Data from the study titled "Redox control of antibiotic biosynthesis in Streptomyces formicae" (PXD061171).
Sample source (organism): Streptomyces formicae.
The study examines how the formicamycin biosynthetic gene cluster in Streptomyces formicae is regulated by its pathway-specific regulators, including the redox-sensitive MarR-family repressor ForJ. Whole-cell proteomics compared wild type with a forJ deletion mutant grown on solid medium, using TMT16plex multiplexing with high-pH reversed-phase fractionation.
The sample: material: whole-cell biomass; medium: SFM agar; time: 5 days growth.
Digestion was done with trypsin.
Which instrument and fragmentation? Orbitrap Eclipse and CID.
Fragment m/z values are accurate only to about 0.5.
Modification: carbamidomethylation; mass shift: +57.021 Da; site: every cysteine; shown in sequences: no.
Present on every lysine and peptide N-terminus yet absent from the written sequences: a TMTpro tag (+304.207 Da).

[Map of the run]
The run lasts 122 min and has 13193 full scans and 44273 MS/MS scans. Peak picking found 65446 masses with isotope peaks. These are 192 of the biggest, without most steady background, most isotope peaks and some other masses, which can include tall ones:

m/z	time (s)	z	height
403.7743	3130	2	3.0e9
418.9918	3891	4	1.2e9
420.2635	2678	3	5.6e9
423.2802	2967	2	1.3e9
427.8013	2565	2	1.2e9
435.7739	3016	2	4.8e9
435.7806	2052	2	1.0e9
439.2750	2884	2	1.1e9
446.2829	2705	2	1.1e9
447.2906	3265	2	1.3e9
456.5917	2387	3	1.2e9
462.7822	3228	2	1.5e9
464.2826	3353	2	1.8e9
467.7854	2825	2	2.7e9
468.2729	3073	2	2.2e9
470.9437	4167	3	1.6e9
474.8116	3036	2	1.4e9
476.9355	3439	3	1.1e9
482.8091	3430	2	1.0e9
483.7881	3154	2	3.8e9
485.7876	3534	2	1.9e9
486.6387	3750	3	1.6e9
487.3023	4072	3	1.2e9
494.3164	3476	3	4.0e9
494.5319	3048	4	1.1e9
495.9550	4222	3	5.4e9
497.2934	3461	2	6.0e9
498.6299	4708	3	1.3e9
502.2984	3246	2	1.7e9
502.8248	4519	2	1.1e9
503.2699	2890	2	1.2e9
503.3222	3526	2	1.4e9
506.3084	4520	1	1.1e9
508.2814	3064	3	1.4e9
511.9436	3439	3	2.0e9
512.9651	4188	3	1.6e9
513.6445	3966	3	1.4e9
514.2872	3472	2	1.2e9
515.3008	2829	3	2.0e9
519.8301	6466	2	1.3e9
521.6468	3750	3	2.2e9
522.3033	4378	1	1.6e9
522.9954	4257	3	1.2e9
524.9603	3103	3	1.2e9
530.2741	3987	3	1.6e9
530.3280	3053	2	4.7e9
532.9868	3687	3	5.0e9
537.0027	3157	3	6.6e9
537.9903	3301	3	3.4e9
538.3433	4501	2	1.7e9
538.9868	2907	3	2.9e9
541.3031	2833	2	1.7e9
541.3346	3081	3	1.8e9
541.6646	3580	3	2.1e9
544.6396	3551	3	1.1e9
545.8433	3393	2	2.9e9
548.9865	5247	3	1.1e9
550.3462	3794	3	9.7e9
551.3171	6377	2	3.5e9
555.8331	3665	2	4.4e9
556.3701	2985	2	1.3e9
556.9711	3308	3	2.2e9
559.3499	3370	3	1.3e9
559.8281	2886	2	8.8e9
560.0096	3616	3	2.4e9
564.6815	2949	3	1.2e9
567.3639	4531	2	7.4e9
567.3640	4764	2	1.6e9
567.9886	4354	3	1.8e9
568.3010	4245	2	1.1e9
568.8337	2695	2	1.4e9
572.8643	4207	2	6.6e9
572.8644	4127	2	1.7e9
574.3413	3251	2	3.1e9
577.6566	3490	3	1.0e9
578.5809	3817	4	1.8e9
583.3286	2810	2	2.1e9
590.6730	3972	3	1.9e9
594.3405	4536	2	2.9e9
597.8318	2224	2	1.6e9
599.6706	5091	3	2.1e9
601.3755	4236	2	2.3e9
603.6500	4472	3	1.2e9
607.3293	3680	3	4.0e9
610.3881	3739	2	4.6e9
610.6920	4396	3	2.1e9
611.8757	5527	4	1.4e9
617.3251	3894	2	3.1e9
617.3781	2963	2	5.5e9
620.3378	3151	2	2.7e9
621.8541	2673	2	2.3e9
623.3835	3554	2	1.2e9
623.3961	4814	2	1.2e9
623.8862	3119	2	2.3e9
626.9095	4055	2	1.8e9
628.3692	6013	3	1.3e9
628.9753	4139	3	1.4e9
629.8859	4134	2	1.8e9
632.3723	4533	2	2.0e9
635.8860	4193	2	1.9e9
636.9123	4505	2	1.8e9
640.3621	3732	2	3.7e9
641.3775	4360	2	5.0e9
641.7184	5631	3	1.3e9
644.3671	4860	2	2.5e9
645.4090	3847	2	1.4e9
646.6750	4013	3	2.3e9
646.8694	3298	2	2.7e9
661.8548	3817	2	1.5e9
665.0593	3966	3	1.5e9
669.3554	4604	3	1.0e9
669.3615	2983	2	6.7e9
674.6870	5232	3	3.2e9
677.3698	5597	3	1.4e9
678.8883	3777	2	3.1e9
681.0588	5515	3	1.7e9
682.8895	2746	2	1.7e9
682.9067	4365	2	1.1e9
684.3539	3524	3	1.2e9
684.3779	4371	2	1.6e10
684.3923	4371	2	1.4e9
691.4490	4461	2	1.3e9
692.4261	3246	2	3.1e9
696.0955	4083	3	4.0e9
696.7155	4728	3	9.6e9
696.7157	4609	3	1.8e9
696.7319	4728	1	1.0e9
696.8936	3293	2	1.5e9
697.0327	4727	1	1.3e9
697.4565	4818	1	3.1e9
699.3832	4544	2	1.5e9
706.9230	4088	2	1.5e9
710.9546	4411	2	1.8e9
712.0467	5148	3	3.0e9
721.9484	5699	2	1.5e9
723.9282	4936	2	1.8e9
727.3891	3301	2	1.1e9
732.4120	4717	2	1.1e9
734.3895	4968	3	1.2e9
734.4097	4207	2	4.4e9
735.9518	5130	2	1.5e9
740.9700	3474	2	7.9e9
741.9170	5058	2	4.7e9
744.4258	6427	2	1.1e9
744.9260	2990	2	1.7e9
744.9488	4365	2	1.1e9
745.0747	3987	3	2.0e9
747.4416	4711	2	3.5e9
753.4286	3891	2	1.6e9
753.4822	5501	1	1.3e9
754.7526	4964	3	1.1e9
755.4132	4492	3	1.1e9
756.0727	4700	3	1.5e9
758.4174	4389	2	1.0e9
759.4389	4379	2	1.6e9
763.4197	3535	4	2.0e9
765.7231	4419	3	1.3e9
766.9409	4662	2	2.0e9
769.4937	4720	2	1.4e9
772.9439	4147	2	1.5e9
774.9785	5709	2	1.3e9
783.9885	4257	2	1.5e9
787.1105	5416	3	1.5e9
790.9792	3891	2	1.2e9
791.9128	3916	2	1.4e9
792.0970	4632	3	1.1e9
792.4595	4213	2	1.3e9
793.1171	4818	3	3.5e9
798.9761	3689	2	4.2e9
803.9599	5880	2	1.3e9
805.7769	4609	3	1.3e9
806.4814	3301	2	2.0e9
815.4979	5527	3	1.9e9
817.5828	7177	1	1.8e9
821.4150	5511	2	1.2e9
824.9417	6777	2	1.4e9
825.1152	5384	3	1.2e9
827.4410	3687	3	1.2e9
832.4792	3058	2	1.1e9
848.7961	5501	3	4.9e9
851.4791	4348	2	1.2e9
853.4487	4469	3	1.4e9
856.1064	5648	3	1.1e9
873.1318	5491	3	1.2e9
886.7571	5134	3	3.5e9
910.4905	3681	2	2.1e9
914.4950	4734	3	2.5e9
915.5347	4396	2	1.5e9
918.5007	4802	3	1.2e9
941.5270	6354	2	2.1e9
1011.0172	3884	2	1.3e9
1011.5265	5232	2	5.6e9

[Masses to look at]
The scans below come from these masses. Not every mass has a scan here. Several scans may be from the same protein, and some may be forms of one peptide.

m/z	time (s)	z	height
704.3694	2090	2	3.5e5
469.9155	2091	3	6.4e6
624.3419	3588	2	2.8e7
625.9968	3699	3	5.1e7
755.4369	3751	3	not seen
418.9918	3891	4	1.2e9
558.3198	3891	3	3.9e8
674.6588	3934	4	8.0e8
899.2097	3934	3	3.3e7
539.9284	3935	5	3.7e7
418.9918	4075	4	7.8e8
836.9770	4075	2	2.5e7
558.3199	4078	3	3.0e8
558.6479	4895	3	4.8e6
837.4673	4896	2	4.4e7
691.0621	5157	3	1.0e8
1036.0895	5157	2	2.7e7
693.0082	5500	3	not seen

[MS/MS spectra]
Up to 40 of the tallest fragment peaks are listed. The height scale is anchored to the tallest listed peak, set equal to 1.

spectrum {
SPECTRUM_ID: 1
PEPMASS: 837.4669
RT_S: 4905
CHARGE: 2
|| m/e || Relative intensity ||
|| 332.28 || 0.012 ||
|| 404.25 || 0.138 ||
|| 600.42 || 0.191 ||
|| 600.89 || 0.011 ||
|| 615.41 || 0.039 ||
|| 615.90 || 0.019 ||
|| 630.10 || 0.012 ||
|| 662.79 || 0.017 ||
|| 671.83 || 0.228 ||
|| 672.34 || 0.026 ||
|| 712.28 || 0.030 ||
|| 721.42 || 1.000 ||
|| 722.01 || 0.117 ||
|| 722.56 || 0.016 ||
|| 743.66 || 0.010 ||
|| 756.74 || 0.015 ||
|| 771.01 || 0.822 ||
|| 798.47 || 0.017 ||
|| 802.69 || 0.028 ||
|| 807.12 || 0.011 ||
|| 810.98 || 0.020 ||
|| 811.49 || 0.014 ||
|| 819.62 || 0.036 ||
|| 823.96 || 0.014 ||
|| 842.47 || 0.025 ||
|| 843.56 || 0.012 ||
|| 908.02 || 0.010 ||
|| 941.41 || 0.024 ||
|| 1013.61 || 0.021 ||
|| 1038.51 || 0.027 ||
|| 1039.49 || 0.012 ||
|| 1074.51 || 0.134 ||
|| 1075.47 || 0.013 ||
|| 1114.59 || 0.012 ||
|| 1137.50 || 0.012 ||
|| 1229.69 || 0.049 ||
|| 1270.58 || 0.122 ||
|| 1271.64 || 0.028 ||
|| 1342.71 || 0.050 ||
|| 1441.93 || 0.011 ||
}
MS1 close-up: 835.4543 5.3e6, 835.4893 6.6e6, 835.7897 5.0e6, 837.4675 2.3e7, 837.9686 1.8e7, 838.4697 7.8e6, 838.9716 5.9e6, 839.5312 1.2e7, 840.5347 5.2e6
Proposed peptide: VPVPTGSATDLVVD
Assignment confidence: firm
Other possibilities: none in contention
Source protein: NAD-dependent glyceraldehyde-3-phosphate dehydrogenase (KY5_1871c, A0A291Q5A1)
Peak labels:
m/z 1074.51: y11
m/z 1270.58: y13
m/z 404.25: b1
m/z 600.42: b3
m/z 798.47: b5
m/z 1013.61: b8
m/z 1114.59: b9
m/z 1229.69: b10
m/z 1342.71: b11
m/z 1075.47: y11 isotope
m/z 1271.64: y13 isotope

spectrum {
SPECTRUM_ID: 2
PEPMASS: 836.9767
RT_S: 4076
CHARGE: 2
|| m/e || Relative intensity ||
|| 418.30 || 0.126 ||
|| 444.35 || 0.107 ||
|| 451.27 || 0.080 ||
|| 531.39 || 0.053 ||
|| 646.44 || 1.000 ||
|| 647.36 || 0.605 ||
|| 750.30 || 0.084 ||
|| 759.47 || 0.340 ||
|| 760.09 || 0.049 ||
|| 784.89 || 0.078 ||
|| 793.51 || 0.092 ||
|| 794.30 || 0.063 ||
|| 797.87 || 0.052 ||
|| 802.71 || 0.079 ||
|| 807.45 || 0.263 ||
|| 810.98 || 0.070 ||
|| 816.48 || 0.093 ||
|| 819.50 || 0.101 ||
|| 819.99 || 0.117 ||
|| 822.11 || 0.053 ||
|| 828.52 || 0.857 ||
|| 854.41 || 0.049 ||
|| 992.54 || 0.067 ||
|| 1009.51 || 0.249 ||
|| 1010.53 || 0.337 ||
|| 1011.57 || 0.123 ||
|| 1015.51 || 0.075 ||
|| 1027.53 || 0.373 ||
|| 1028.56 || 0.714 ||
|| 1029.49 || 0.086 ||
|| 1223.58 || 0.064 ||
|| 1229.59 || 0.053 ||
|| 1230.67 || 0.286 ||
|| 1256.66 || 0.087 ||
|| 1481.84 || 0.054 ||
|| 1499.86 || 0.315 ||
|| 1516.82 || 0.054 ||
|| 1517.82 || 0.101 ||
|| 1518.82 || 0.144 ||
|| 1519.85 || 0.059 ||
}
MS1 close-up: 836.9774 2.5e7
Proposed peptide: ILDFPHSDLRR
Assignment confidence: firm
Other possibilities: none in contention
Source protein: NAD-dependent glyceraldehyde-3-phosphate dehydrogenase (KY5_1871c, A0A291Q5A1)
Peak labels:
m/z 444.35: y3
m/z 1027.53: y8
m/z 418.30: b1
m/z 531.39: b2
m/z 793.51: b4
m/z 1229.59: b8
m/z 1010.53: y8-NH3
m/z 1481.84: b10-NH3
m/z 646.44: y5 or b3
m/z 1009.51: b6-H2O or y8-H2O
m/z 1011.57: y8-NH3 isotope

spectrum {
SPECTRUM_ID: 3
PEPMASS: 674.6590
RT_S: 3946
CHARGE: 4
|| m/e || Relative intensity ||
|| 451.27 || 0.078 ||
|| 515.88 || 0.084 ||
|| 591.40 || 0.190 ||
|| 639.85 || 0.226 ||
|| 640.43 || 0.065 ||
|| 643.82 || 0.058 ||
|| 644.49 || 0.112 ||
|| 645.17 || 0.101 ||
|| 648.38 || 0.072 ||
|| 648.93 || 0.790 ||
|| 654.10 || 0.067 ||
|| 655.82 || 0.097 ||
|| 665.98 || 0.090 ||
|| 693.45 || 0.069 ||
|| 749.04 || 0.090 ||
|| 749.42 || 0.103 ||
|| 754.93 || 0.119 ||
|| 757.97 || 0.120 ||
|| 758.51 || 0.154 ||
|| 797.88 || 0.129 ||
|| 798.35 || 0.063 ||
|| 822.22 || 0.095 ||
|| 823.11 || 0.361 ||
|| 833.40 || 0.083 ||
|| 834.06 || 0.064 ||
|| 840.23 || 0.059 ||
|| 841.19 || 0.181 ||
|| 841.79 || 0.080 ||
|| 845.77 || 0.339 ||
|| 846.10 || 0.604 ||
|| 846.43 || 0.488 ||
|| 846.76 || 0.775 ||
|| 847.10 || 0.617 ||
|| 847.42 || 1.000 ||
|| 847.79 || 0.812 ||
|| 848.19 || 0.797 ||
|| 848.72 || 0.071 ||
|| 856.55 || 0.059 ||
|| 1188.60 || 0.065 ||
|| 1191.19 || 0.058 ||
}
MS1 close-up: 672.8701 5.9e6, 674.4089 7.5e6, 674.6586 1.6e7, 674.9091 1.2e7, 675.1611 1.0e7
Proposed peptide: EVTKDEVNAAFKK
Assignment confidence: good
Other possibilities: none in contention
Source protein: NAD-dependent glyceraldehyde-3-phosphate dehydrogenase (KY5_1871c, A0A291Q5A1)
Peak labels:
m/z 451.27: y1
m/z 515.88: y3++
m/z 643.82: y6++
m/z 693.45: y7++
m/z 757.97: y8++
m/z 754.93: y12+++
m/z 591.40: b5++
m/z 655.82: b6++
m/z 797.88: b9++
m/z 833.40: b10++

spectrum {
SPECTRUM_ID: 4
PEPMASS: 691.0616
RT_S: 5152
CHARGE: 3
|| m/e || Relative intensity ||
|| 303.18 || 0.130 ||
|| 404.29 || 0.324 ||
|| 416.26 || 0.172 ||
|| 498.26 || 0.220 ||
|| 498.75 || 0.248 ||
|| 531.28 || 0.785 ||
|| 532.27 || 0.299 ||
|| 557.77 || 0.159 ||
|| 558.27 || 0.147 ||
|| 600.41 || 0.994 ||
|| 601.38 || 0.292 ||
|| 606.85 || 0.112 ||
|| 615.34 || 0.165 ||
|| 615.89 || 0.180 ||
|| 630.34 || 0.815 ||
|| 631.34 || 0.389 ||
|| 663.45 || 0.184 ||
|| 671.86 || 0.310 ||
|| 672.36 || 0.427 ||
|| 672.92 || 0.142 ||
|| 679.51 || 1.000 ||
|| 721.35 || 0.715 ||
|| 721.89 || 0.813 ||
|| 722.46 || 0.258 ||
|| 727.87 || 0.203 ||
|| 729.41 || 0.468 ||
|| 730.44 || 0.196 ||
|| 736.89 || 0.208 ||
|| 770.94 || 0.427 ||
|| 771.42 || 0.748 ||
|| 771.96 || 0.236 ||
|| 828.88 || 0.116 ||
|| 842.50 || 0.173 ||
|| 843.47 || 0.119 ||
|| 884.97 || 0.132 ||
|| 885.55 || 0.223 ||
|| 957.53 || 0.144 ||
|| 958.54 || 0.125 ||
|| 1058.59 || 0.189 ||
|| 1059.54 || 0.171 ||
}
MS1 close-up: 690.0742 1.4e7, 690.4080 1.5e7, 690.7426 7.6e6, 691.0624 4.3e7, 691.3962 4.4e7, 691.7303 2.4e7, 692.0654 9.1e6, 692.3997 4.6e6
Proposed peptide: VPVPTGSATDLVVDLQR
Assignment confidence: firm
Other possibilities: none in contention
Source protein: NAD-dependent glyceraldehyde-3-phosphate dehydrogenase (KY5_1871c, A0A291Q5A1)
Peak labels:
m/z 303.18: y2
m/z 416.26: y3
m/z 531.28: y4
m/z 630.34: y5
m/z 729.41: y6
m/z 842.50: y7
m/z 957.53: y8
m/z 1058.59: y9
m/z 736.89: y14++
m/z 404.29: b1
m/z 600.41: b3
m/z 557.77: b9++
m/z 615.34: b10++
m/z 672.36: b11++
m/z 721.89: b12++
m/z 771.42: b13++
m/z 828.88: b14++
m/z 884.97: b15++
m/z 498.26: b8-H2O++
m/z 532.27: y4 isotope
m/z 601.38: b3 isotope
m/z 631.34: y5 isotope
m/z 730.44: y6 isotope
m/z 843.47: y7 isotope

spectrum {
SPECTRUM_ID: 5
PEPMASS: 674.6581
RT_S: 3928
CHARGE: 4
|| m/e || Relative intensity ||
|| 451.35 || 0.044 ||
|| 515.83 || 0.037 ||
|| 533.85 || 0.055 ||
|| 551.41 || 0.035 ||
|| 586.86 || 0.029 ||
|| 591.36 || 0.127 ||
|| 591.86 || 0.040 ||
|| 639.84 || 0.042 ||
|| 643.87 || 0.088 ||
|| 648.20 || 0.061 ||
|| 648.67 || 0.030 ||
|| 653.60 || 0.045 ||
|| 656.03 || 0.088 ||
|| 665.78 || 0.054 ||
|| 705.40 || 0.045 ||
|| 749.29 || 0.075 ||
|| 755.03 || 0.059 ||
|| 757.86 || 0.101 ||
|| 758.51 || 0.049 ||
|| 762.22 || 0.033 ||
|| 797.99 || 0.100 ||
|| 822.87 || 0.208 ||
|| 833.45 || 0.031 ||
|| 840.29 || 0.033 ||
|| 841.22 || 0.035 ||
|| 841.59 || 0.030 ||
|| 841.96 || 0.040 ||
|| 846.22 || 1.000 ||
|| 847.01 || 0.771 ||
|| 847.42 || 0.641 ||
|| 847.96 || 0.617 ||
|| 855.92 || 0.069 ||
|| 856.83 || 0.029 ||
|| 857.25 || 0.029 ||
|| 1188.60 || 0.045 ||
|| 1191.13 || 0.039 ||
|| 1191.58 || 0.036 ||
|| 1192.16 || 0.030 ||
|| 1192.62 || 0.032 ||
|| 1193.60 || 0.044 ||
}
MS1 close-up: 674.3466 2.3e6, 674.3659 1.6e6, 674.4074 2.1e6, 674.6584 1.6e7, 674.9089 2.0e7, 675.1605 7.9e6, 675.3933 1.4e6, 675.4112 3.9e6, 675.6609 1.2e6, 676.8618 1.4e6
Same precursor as scan 3 and at about the same time. Recurring here: that scan's b5++, b6++, b9++, b10++, y1, y3++, y6++ and y8++.
Proposed peptide: EVTKDEVNAAFKK
Assignment confidence: good
Other possibilities: none in contention
Source protein: NAD-dependent glyceraldehyde-3-phosphate dehydrogenase (KY5_1871c, A0A291Q5A1)
Peak labels:
m/z 451.35: y1
m/z 515.83: y3++
m/z 551.41: y4++
m/z 586.86: y5++
m/z 643.87: y6++
m/z 757.86: y8++
m/z 533.85: b4++
m/z 591.36: b5++
m/z 656.03: b6++
m/z 705.40: b7++
m/z 797.99: b9++
m/z 833.45: b10++

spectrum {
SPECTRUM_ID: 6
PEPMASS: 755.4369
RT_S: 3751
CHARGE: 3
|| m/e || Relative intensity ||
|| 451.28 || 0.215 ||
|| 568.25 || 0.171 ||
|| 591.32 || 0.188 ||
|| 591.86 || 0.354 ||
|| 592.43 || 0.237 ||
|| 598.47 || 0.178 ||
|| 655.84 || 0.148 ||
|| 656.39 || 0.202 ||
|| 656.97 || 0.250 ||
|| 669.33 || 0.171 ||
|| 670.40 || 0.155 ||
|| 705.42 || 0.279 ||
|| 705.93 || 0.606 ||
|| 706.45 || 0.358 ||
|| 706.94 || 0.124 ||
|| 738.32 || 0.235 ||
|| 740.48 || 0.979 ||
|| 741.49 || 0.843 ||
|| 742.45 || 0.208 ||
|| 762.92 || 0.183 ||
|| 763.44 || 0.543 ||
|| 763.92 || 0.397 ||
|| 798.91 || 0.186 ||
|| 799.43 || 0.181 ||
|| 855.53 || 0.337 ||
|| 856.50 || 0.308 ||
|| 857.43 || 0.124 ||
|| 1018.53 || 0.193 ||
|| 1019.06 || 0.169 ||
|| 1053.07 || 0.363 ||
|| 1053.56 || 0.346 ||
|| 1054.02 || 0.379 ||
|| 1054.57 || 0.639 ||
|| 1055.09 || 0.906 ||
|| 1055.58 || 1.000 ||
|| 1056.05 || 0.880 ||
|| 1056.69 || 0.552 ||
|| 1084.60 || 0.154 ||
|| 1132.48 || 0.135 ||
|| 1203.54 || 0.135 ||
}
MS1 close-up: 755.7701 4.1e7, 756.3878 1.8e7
Compared with scan 5, this peptide measures about 431.31 Da lighter. Recurring here: that scan's b6++, b7++ and y1.
Proposed peptide: EVTKDEVN[+0.9840]AAFK
Assignment confidence: good
Other possibilities: none in contention
Source protein: NAD-dependent glyceraldehyde-3-phosphate dehydrogenase (KY5_1871c, A0A291Q5A1)
Peak labels:
m/z 451.28: y1
m/z 598.47: y2
m/z 669.33: y3
m/z 740.48: y4
m/z 855.53: y5
m/z 655.84: b6++
m/z 705.42: b7++
m/z 762.92: b8++
m/z 798.91: b9++

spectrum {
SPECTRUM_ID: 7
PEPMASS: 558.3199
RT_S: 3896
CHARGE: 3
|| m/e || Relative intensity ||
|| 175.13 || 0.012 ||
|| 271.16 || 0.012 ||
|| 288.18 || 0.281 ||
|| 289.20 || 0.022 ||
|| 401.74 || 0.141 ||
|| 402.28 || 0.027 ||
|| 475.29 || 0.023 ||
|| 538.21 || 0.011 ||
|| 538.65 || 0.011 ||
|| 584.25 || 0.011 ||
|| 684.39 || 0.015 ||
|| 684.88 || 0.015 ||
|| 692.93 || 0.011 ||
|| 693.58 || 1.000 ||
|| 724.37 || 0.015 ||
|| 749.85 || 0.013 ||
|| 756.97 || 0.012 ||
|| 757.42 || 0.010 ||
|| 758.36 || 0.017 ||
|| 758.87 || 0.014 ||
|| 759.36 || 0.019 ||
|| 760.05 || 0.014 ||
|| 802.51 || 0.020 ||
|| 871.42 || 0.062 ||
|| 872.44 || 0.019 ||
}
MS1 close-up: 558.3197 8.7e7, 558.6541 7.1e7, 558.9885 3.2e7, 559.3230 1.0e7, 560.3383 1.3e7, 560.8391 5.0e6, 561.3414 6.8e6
Proposed peptide: RILDFPHSDLR
Assignment confidence: good
Other possibilities: none in contention
Source protein: NAD-dependent glyceraldehyde-3-phosphate dehydrogenase (KY5_1871c, A0A291Q5A1)
Peak labels:
m/z 288.18: y2
m/z 724.37: y6
m/z 871.42: y7
m/z 802.51: b4
m/z 401.74: b4++
m/z 475.29: b5++
m/z 693.58: b9++
m/z 872.44: y7 isotope

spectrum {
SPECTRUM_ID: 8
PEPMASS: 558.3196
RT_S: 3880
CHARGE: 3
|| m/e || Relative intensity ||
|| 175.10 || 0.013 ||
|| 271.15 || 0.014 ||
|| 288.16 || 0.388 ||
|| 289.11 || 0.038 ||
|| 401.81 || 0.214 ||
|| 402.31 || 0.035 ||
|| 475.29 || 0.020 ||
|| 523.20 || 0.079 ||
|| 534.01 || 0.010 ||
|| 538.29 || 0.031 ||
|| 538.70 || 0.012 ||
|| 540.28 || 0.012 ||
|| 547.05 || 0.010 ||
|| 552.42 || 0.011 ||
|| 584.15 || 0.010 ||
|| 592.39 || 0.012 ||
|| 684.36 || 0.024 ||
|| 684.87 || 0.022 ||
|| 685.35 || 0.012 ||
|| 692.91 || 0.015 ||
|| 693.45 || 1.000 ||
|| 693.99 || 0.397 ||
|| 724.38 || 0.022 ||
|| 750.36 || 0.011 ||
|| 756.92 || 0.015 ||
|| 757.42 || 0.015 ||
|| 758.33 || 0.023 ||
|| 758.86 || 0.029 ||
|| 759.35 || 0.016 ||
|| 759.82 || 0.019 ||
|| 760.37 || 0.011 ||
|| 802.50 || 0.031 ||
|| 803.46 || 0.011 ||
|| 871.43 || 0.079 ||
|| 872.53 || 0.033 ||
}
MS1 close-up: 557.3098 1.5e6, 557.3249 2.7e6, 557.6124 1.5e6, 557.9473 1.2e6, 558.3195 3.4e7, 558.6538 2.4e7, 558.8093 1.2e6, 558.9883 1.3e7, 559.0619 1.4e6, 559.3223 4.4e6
Same precursor as scan 7 and at about the same time. Recurring here: that scan's b4, b4++, b5++, b9++, y2, y6 and y7.
Proposed peptide: RILDFPHSDLR
Assignment confidence: firm
Other possibilities: none in contention
Source protein: NAD-dependent glyceraldehyde-3-phosphate dehydrogenase (KY5_1871c, A0A291Q5A1)
Peak labels:
m/z 288.16: y2
m/z 724.38: y6
m/z 871.43: y7
m/z 802.50: b4
m/z 401.81: b4++
m/z 475.29: b5++
m/z 693.45: b9++
m/z 684.36: b9-H2O++
m/z 803.46: b4 isotope
m/z 872.53: y7 isotope

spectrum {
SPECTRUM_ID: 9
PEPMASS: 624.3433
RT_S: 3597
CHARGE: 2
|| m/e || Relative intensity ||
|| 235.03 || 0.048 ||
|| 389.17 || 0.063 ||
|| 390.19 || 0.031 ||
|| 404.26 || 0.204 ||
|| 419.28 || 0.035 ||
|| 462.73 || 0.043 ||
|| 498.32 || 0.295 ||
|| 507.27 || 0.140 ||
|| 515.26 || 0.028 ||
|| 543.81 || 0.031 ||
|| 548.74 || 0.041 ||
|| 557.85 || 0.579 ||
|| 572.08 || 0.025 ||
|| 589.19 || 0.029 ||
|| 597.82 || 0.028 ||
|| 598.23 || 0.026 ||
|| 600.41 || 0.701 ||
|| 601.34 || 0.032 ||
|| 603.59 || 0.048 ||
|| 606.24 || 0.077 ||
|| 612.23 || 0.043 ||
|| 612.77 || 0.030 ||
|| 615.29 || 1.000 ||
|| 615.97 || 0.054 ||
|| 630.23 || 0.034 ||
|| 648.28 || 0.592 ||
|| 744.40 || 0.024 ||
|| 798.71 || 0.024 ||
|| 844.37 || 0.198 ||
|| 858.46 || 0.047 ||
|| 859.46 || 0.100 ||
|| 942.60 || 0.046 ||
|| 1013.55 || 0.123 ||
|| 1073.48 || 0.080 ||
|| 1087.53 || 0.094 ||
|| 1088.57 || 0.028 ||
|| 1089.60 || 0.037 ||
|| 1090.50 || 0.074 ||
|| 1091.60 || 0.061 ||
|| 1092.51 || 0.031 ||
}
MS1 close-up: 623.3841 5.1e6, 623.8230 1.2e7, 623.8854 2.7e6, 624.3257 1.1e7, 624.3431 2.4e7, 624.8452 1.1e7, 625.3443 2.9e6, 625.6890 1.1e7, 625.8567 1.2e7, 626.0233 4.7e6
Against scan 1, this peptide measures about 426.25 Da lighter. Recurring here: scan 1's b1, b3 and b8. Shifted by that mass: scan 1's y11 to 648.28 (y7 here), y13 to 844.37 (y9 here).
Proposed peptide: VPVPTGSATD
Assignment confidence: firm
Other possibilities: none in contention
Source protein: NAD-dependent glyceraldehyde-3-phosphate dehydrogenase (KY5_1871c, A0A291Q5A1)
Peak labels:
m/z 235.03: y2
m/z 648.28: y7
m/z 844.37: y9
m/z 404.26: b1
m/z 600.41: b3
m/z 942.60: b7
m/z 1013.55: b8
m/z 630.23: y7-H2O
m/z 615.29: parent-H2O++
m/z 601.34: b3 isotope

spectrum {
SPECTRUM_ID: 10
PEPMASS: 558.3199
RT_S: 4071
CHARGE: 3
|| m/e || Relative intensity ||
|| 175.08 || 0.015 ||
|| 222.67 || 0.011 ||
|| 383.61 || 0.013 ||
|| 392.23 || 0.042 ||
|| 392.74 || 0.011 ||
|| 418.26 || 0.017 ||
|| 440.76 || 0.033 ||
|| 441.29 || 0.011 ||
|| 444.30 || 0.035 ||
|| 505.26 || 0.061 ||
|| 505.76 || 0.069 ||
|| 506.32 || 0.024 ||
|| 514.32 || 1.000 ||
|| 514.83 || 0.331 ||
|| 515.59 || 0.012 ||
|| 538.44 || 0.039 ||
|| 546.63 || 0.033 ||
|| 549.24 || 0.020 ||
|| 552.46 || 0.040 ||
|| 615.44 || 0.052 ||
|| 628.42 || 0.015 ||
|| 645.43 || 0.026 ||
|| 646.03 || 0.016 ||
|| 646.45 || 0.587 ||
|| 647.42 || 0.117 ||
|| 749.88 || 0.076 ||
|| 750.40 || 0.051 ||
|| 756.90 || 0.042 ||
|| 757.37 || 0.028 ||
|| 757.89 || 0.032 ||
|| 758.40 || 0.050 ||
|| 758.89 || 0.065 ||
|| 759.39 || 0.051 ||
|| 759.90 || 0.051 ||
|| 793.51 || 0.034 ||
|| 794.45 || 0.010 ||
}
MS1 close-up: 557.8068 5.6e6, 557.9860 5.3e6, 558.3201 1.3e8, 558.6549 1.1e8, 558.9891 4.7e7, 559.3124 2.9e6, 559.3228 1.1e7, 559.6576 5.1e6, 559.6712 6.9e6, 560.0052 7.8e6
Proposed peptide: ILDFPHSDLRR
Assignment confidence: firm
Other possibilities: none in contention
Source protein: NAD-dependent glyceraldehyde-3-phosphate dehydrogenase (KY5_1871c, A0A291Q5A1)
Peak labels:
m/z 444.30: y3
m/z 392.23: y6++
m/z 440.76: y7++
m/z 793.51: b4
m/z 615.44: b8++
m/z 749.88: b10++
m/z 514.32: y8++ or b6++
m/z 646.45: b3 or y5
m/z 552.46: parent-H2O+++
m/z 794.45: b4 isotope

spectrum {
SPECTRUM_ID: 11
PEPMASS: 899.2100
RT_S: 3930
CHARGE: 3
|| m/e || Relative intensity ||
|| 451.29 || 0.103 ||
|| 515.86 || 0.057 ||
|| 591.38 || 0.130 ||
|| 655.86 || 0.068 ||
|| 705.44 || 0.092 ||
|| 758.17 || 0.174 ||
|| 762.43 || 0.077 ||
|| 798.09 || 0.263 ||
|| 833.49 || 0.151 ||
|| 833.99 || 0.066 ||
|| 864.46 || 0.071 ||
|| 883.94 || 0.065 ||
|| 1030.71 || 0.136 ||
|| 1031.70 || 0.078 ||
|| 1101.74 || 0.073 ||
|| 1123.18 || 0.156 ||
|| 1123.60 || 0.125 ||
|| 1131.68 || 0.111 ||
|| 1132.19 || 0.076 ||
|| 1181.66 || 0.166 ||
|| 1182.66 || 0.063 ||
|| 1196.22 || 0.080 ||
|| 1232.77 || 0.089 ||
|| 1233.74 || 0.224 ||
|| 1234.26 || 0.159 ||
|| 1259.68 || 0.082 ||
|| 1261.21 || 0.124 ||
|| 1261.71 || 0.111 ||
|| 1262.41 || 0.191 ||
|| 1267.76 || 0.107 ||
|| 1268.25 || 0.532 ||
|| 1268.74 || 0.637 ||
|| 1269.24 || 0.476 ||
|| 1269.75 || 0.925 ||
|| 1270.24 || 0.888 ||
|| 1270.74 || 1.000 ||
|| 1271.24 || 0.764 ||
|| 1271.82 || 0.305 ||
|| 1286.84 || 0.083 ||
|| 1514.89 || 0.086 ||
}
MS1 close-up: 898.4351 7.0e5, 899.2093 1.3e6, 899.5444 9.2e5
Same neutral mass as scan 3, in a different charge state and at about the same time. Recurring here: scan 3's b5++, b6++, b9++, b10++, y1, y3++ and y8++.
Proposed peptide: EVTKDEVNAAFKK
Assignment confidence: firm
Other possibilities: none in contention
Source protein: NAD-dependent glyceraldehyde-3-phosphate dehydrogenase (KY5_1871c, A0A291Q5A1)
Peak labels:
m/z 451.29: y1
m/z 1030.71: y3
m/z 515.86: y3++
m/z 1101.74: y4
m/z 1286.84: y6
m/z 1514.89: y8
m/z 758.17: y8++
m/z 1131.68: y12++
m/z 1181.66: b5
m/z 591.38: b5++
m/z 655.86: b6++
m/z 705.44: b7++
m/z 762.43: b8++
m/z 798.09: b9++
m/z 833.49: b10++
m/z 1123.60: b12++
m/z 1182.66: b5 isotope

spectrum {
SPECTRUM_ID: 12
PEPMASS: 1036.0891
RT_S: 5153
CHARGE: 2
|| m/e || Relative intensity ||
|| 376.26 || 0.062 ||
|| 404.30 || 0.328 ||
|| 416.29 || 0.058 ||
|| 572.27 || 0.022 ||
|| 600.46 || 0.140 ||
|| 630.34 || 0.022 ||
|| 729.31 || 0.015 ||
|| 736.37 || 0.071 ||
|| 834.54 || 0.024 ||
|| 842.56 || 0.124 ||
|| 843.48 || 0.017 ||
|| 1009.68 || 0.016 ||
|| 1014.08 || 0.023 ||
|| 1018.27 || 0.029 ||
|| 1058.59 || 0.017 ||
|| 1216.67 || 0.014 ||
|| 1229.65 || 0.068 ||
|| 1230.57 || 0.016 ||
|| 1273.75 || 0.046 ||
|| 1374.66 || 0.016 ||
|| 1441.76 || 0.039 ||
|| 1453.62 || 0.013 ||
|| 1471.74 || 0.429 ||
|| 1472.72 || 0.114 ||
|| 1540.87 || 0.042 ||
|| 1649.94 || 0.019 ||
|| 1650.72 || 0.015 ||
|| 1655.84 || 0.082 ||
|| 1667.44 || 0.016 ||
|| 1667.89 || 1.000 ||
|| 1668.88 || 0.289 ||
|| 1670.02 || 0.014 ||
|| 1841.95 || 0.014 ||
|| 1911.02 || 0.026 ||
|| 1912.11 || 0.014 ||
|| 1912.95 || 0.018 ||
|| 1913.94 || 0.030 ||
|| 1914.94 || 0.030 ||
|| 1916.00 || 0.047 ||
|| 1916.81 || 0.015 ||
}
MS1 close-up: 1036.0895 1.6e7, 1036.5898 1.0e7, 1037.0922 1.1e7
Same neutral mass as scan 4, in a different charge state and at about the same time. The peaks in common include that scan's b1, b3, y3, y5, y7 and y9.
Proposed peptide: VPVPTGSATDLVVDLQR
Assignment confidence: firm
Other possibilities: none in contention
Source protein: NAD-dependent glyceraldehyde-3-phosphate dehydrogenase (KY5_1871c, A0A291Q5A1)
Peak labels:
m/z 416.29: y3
m/z 630.34: y5
m/z 842.56: y7
m/z 1058.59: y9
m/z 1216.67: y11
m/z 1273.75: y12
m/z 1471.74: y14
m/z 736.37: y14++
m/z 1667.89: y16
m/z 834.54: y16++
m/z 404.30: b1
m/z 600.46: b3
m/z 1229.65: b10
m/z 1441.76: b12
m/z 1540.87: b13
m/z 1655.84: b14
m/z 1649.94: y16-H2O
m/z 376.26: a1
m/z 572.27: a3
m/z 843.48: y7 isotope
m/z 1230.57: b10 isotope
m/z 1472.72: y14 isotope
m/z 1668.88: y16 isotope

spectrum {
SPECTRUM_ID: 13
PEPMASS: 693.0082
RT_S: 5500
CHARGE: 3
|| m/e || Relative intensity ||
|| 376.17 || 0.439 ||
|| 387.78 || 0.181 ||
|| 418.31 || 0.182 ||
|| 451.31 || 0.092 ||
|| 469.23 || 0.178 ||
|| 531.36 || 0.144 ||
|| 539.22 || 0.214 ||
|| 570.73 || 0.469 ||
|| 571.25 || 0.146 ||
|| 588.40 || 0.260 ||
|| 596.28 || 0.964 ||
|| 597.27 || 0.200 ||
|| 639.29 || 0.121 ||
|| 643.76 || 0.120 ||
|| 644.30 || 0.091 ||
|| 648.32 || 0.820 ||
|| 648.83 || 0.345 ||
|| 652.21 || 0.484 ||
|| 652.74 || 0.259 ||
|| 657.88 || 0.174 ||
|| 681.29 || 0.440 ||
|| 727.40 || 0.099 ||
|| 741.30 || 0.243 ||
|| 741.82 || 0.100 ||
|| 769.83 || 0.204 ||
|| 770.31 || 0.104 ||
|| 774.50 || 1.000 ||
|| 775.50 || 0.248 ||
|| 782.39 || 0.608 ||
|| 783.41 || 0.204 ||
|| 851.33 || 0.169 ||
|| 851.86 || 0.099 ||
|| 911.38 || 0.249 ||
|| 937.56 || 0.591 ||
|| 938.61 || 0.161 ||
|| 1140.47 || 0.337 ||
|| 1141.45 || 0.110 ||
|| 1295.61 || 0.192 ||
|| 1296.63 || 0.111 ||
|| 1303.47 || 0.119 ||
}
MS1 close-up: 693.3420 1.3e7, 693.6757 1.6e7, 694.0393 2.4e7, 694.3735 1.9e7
Proposed peptide: ILGWYDNEWGYSNR
Assignment confidence: firm
Other possibilities: none in contention
Source protein: NAD-dependent glyceraldehyde-3-phosphate dehydrogenase (KY5_1871c, A0A291Q5A1)
Peak labels:
m/z 376.17: y3
m/z 539.22: y4
m/z 596.28: y5
m/z 782.39: y6
m/z 911.38: y7
m/z 1140.47: y9
m/z 570.73: y9++
m/z 1303.47: y10
m/z 652.21: y10++
m/z 418.31: b1
m/z 531.36: b2
m/z 588.40: b3
m/z 774.50: b4
m/z 387.78: b4++
m/z 937.56: b5
m/z 469.23: b5++
m/z 1295.61: b8
m/z 648.32: b8++
m/z 741.30: b9++
m/z 769.83: b10++
m/z 851.33: b11++
m/z 639.29: b8-H2O++
m/z 643.76: y10-NH3++ or y10-H2O++
m/z 597.27: y5 isotope
m/z 775.50: b4 isotope
m/z 783.41: y6 isotope
m/z 938.61: b5 isotope
m/z 1141.45: y9 isotope
m/z 1296.63: b8 isotope

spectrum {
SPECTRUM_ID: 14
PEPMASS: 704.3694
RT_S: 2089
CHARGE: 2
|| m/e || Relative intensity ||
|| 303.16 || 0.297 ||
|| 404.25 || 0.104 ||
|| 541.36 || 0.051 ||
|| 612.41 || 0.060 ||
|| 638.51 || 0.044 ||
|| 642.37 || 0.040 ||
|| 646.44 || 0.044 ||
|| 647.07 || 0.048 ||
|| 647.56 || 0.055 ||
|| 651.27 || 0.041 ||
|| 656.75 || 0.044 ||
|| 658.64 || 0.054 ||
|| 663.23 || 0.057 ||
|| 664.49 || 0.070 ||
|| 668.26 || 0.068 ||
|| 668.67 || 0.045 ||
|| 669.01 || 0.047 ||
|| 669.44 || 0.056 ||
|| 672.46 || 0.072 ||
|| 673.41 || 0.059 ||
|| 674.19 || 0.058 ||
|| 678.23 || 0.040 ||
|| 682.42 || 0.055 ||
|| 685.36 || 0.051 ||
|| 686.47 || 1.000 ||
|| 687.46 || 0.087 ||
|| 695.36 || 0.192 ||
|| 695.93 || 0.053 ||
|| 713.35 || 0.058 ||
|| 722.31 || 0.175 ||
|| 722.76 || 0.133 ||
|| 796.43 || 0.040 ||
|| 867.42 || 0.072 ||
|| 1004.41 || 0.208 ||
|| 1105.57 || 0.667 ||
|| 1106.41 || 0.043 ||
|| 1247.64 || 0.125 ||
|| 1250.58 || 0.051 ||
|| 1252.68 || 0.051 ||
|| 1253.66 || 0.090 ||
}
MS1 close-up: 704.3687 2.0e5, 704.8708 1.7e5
Proposed peptide: VHAYTNDQR
Assignment confidence: good
Other possibilities: VHATYNDQR (speculative)
Source protein: NAD-dependent glyceraldehyde-3-phosphate dehydrogenase (KY5_1871c, A0A291Q5A1)
Peak labels (first sequence):
m/z 303.16: y2
m/z 796.43: y6
m/z 867.42: y7
m/z 1004.41: y8
m/z 404.25: b1
m/z 541.36: b2
m/z 612.41: b3
m/z 1105.57: b7
m/z 695.36: parent-H2O++
m/z 1106.41: b7 isotope

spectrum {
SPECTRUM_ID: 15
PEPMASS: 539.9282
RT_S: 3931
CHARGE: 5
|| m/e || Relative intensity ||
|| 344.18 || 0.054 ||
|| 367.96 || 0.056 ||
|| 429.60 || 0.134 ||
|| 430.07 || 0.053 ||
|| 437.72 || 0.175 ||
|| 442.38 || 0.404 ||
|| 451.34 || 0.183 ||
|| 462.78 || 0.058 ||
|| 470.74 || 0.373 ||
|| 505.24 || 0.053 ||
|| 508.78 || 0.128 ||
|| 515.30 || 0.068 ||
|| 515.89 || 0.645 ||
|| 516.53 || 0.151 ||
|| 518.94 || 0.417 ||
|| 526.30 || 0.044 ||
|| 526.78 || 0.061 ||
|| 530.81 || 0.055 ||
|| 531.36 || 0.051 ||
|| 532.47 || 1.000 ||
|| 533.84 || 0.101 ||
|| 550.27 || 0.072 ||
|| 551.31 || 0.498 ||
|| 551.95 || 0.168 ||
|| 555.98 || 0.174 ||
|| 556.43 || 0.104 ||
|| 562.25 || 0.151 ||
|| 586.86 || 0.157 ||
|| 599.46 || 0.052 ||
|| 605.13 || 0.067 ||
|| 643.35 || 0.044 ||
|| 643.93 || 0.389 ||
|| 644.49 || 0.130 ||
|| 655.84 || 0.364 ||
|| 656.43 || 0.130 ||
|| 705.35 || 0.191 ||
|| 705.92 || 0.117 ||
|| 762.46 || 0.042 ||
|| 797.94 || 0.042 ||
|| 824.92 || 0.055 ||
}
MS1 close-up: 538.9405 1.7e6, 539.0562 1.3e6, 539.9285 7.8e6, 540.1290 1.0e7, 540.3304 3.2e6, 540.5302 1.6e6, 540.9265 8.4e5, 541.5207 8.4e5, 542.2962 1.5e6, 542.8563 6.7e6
Same neutral mass as scan 5, in a different charge state and at about the same time. Recurring here: that scan's b6++, b7++, b9++, y1, y3++, y4++, y5++ and y6++.
Proposed peptide: EVTKDEVNAAFKK
Assignment confidence: firm
Other possibilities: none in contention
Source protein: NAD-dependent glyceraldehyde-3-phosphate dehydrogenase (KY5_1871c, A0A291Q5A1)
Peak labels:
m/z 451.34: y1
m/z 442.38: y2++
m/z 515.89: y3++
m/z 551.31: y4++
m/z 586.86: y5++
m/z 643.93: y6++
m/z 533.84: b4++
m/z 655.84: b6++
m/z 705.35: b7++
m/z 762.46: b8++
m/z 797.94: b9++
m/z 515.30: b2-H2O
m/z 505.24: a2

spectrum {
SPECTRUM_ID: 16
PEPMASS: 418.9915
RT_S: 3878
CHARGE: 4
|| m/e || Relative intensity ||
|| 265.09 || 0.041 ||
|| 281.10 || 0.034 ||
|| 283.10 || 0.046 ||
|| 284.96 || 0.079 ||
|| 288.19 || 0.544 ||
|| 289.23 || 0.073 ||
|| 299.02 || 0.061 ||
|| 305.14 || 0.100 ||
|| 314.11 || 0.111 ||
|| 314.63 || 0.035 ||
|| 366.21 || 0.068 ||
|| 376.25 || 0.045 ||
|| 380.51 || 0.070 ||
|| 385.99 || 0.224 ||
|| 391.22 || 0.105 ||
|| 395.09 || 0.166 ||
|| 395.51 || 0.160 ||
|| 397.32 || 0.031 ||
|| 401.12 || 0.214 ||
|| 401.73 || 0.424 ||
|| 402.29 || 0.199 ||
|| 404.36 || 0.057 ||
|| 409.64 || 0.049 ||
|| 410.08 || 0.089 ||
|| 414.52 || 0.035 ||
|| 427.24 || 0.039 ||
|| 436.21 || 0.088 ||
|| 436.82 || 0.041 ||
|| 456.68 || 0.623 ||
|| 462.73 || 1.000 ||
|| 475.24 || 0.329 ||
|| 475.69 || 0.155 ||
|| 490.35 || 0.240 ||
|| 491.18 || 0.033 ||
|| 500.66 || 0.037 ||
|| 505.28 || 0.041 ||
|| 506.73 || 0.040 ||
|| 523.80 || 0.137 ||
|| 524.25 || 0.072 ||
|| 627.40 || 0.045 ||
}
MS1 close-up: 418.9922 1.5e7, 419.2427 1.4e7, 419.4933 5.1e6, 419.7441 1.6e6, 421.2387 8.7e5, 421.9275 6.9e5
Same neutral mass as scan 8, in a different charge state and at about the same time. Shared peaks include scan 8's b4++, b5++ and y2.
Proposed peptide: RILDFPHSDLR
Assignment confidence: good
Other possibilities: none in contention
Source protein: NAD-dependent glyceraldehyde-3-phosphate dehydrogenase (KY5_1871c, A0A291Q5A1)
Peak labels:
m/z 288.19: y2
m/z 490.35: y4
m/z 314.11: y5++
m/z 436.21: y7++
m/z 401.73: b4++
m/z 475.24: b5++
m/z 523.80: b6++
m/z 395.51: b7+++
m/z 462.73: b9+++
m/z 491.18: y4 isotope

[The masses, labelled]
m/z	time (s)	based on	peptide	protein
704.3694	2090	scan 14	VHAYTNDQR	NAD-dependent glyceraldehyde-3-phosphate dehydrogenase (A0A291Q5A1)
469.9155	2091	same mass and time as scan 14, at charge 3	VHAYTNDQR	NAD-dependent glyceraldehyde-3-phosphate dehydrogenase (A0A291Q5A1)
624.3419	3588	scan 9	VPVPTGSATD	NAD-dependent glyceraldehyde-3-phosphate dehydrogenase (A0A291Q5A1)
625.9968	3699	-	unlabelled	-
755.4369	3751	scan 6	EVTKDEVN[+0.9840]AAFK	NAD-dependent glyceraldehyde-3-phosphate dehydrogenase (A0A291Q5A1)
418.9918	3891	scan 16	RILDFPHSDLR	NAD-dependent glyceraldehyde-3-phosphate dehydrogenase (A0A291Q5A1)
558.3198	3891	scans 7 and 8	RILDFPHSDLR	NAD-dependent glyceraldehyde-3-phosphate dehydrogenase (A0A291Q5A1)
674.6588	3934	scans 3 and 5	EVTKDEVNAAFKK	NAD-dependent glyceraldehyde-3-phosphate dehydrogenase (A0A291Q5A1)
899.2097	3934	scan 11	EVTKDEVNAAFKK	NAD-dependent glyceraldehyde-3-phosphate dehydrogenase (A0A291Q5A1)
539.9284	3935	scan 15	EVTKDEVNAAFKK	NAD-dependent glyceraldehyde-3-phosphate dehydrogenase (A0A291Q5A1)
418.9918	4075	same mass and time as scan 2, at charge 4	ILDFPHSDLRR	NAD-dependent glyceraldehyde-3-phosphate dehydrogenase (A0A291Q5A1)
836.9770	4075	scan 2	ILDFPHSDLRR	NAD-dependent glyceraldehyde-3-phosphate dehydrogenase (A0A291Q5A1)
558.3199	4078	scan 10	ILDFPHSDLRR	NAD-dependent glyceraldehyde-3-phosphate dehydrogenase (A0A291Q5A1)
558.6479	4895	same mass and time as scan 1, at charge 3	VPVPTGSATDLVVD	NAD-dependent glyceraldehyde-3-phosphate dehydrogenase (A0A291Q5A1)
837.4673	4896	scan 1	VPVPTGSATDLVVD	NAD-dependent glyceraldehyde-3-phosphate dehydrogenase (A0A291Q5A1)
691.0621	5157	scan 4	VPVPTGSATDLVVDLQR	NAD-dependent glyceraldehyde-3-phosphate dehydrogenase (A0A291Q5A1)
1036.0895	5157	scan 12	VPVPTGSATDLVVDLQR	NAD-dependent glyceraldehyde-3-phosphate dehydrogenase (A0A291Q5A1)
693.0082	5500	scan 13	ILGWYDNEWGYSNR	NAD-dependent glyceraldehyde-3-phosphate dehydrogenase (A0A291Q5A1)

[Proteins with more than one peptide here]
- Scans 1, 2, 3, 4, 5, 6, 7, 8, 9, 10, 11, 12, 13, 14, 15 and 16: 9 peptides of NAD-dependent glyceraldehyde-3-phosphate dehydrogenase (KY5_1871c, A0A291Q5A1). These scans cover residues 179-198, 235-264 and 311-324 of its 336 residues.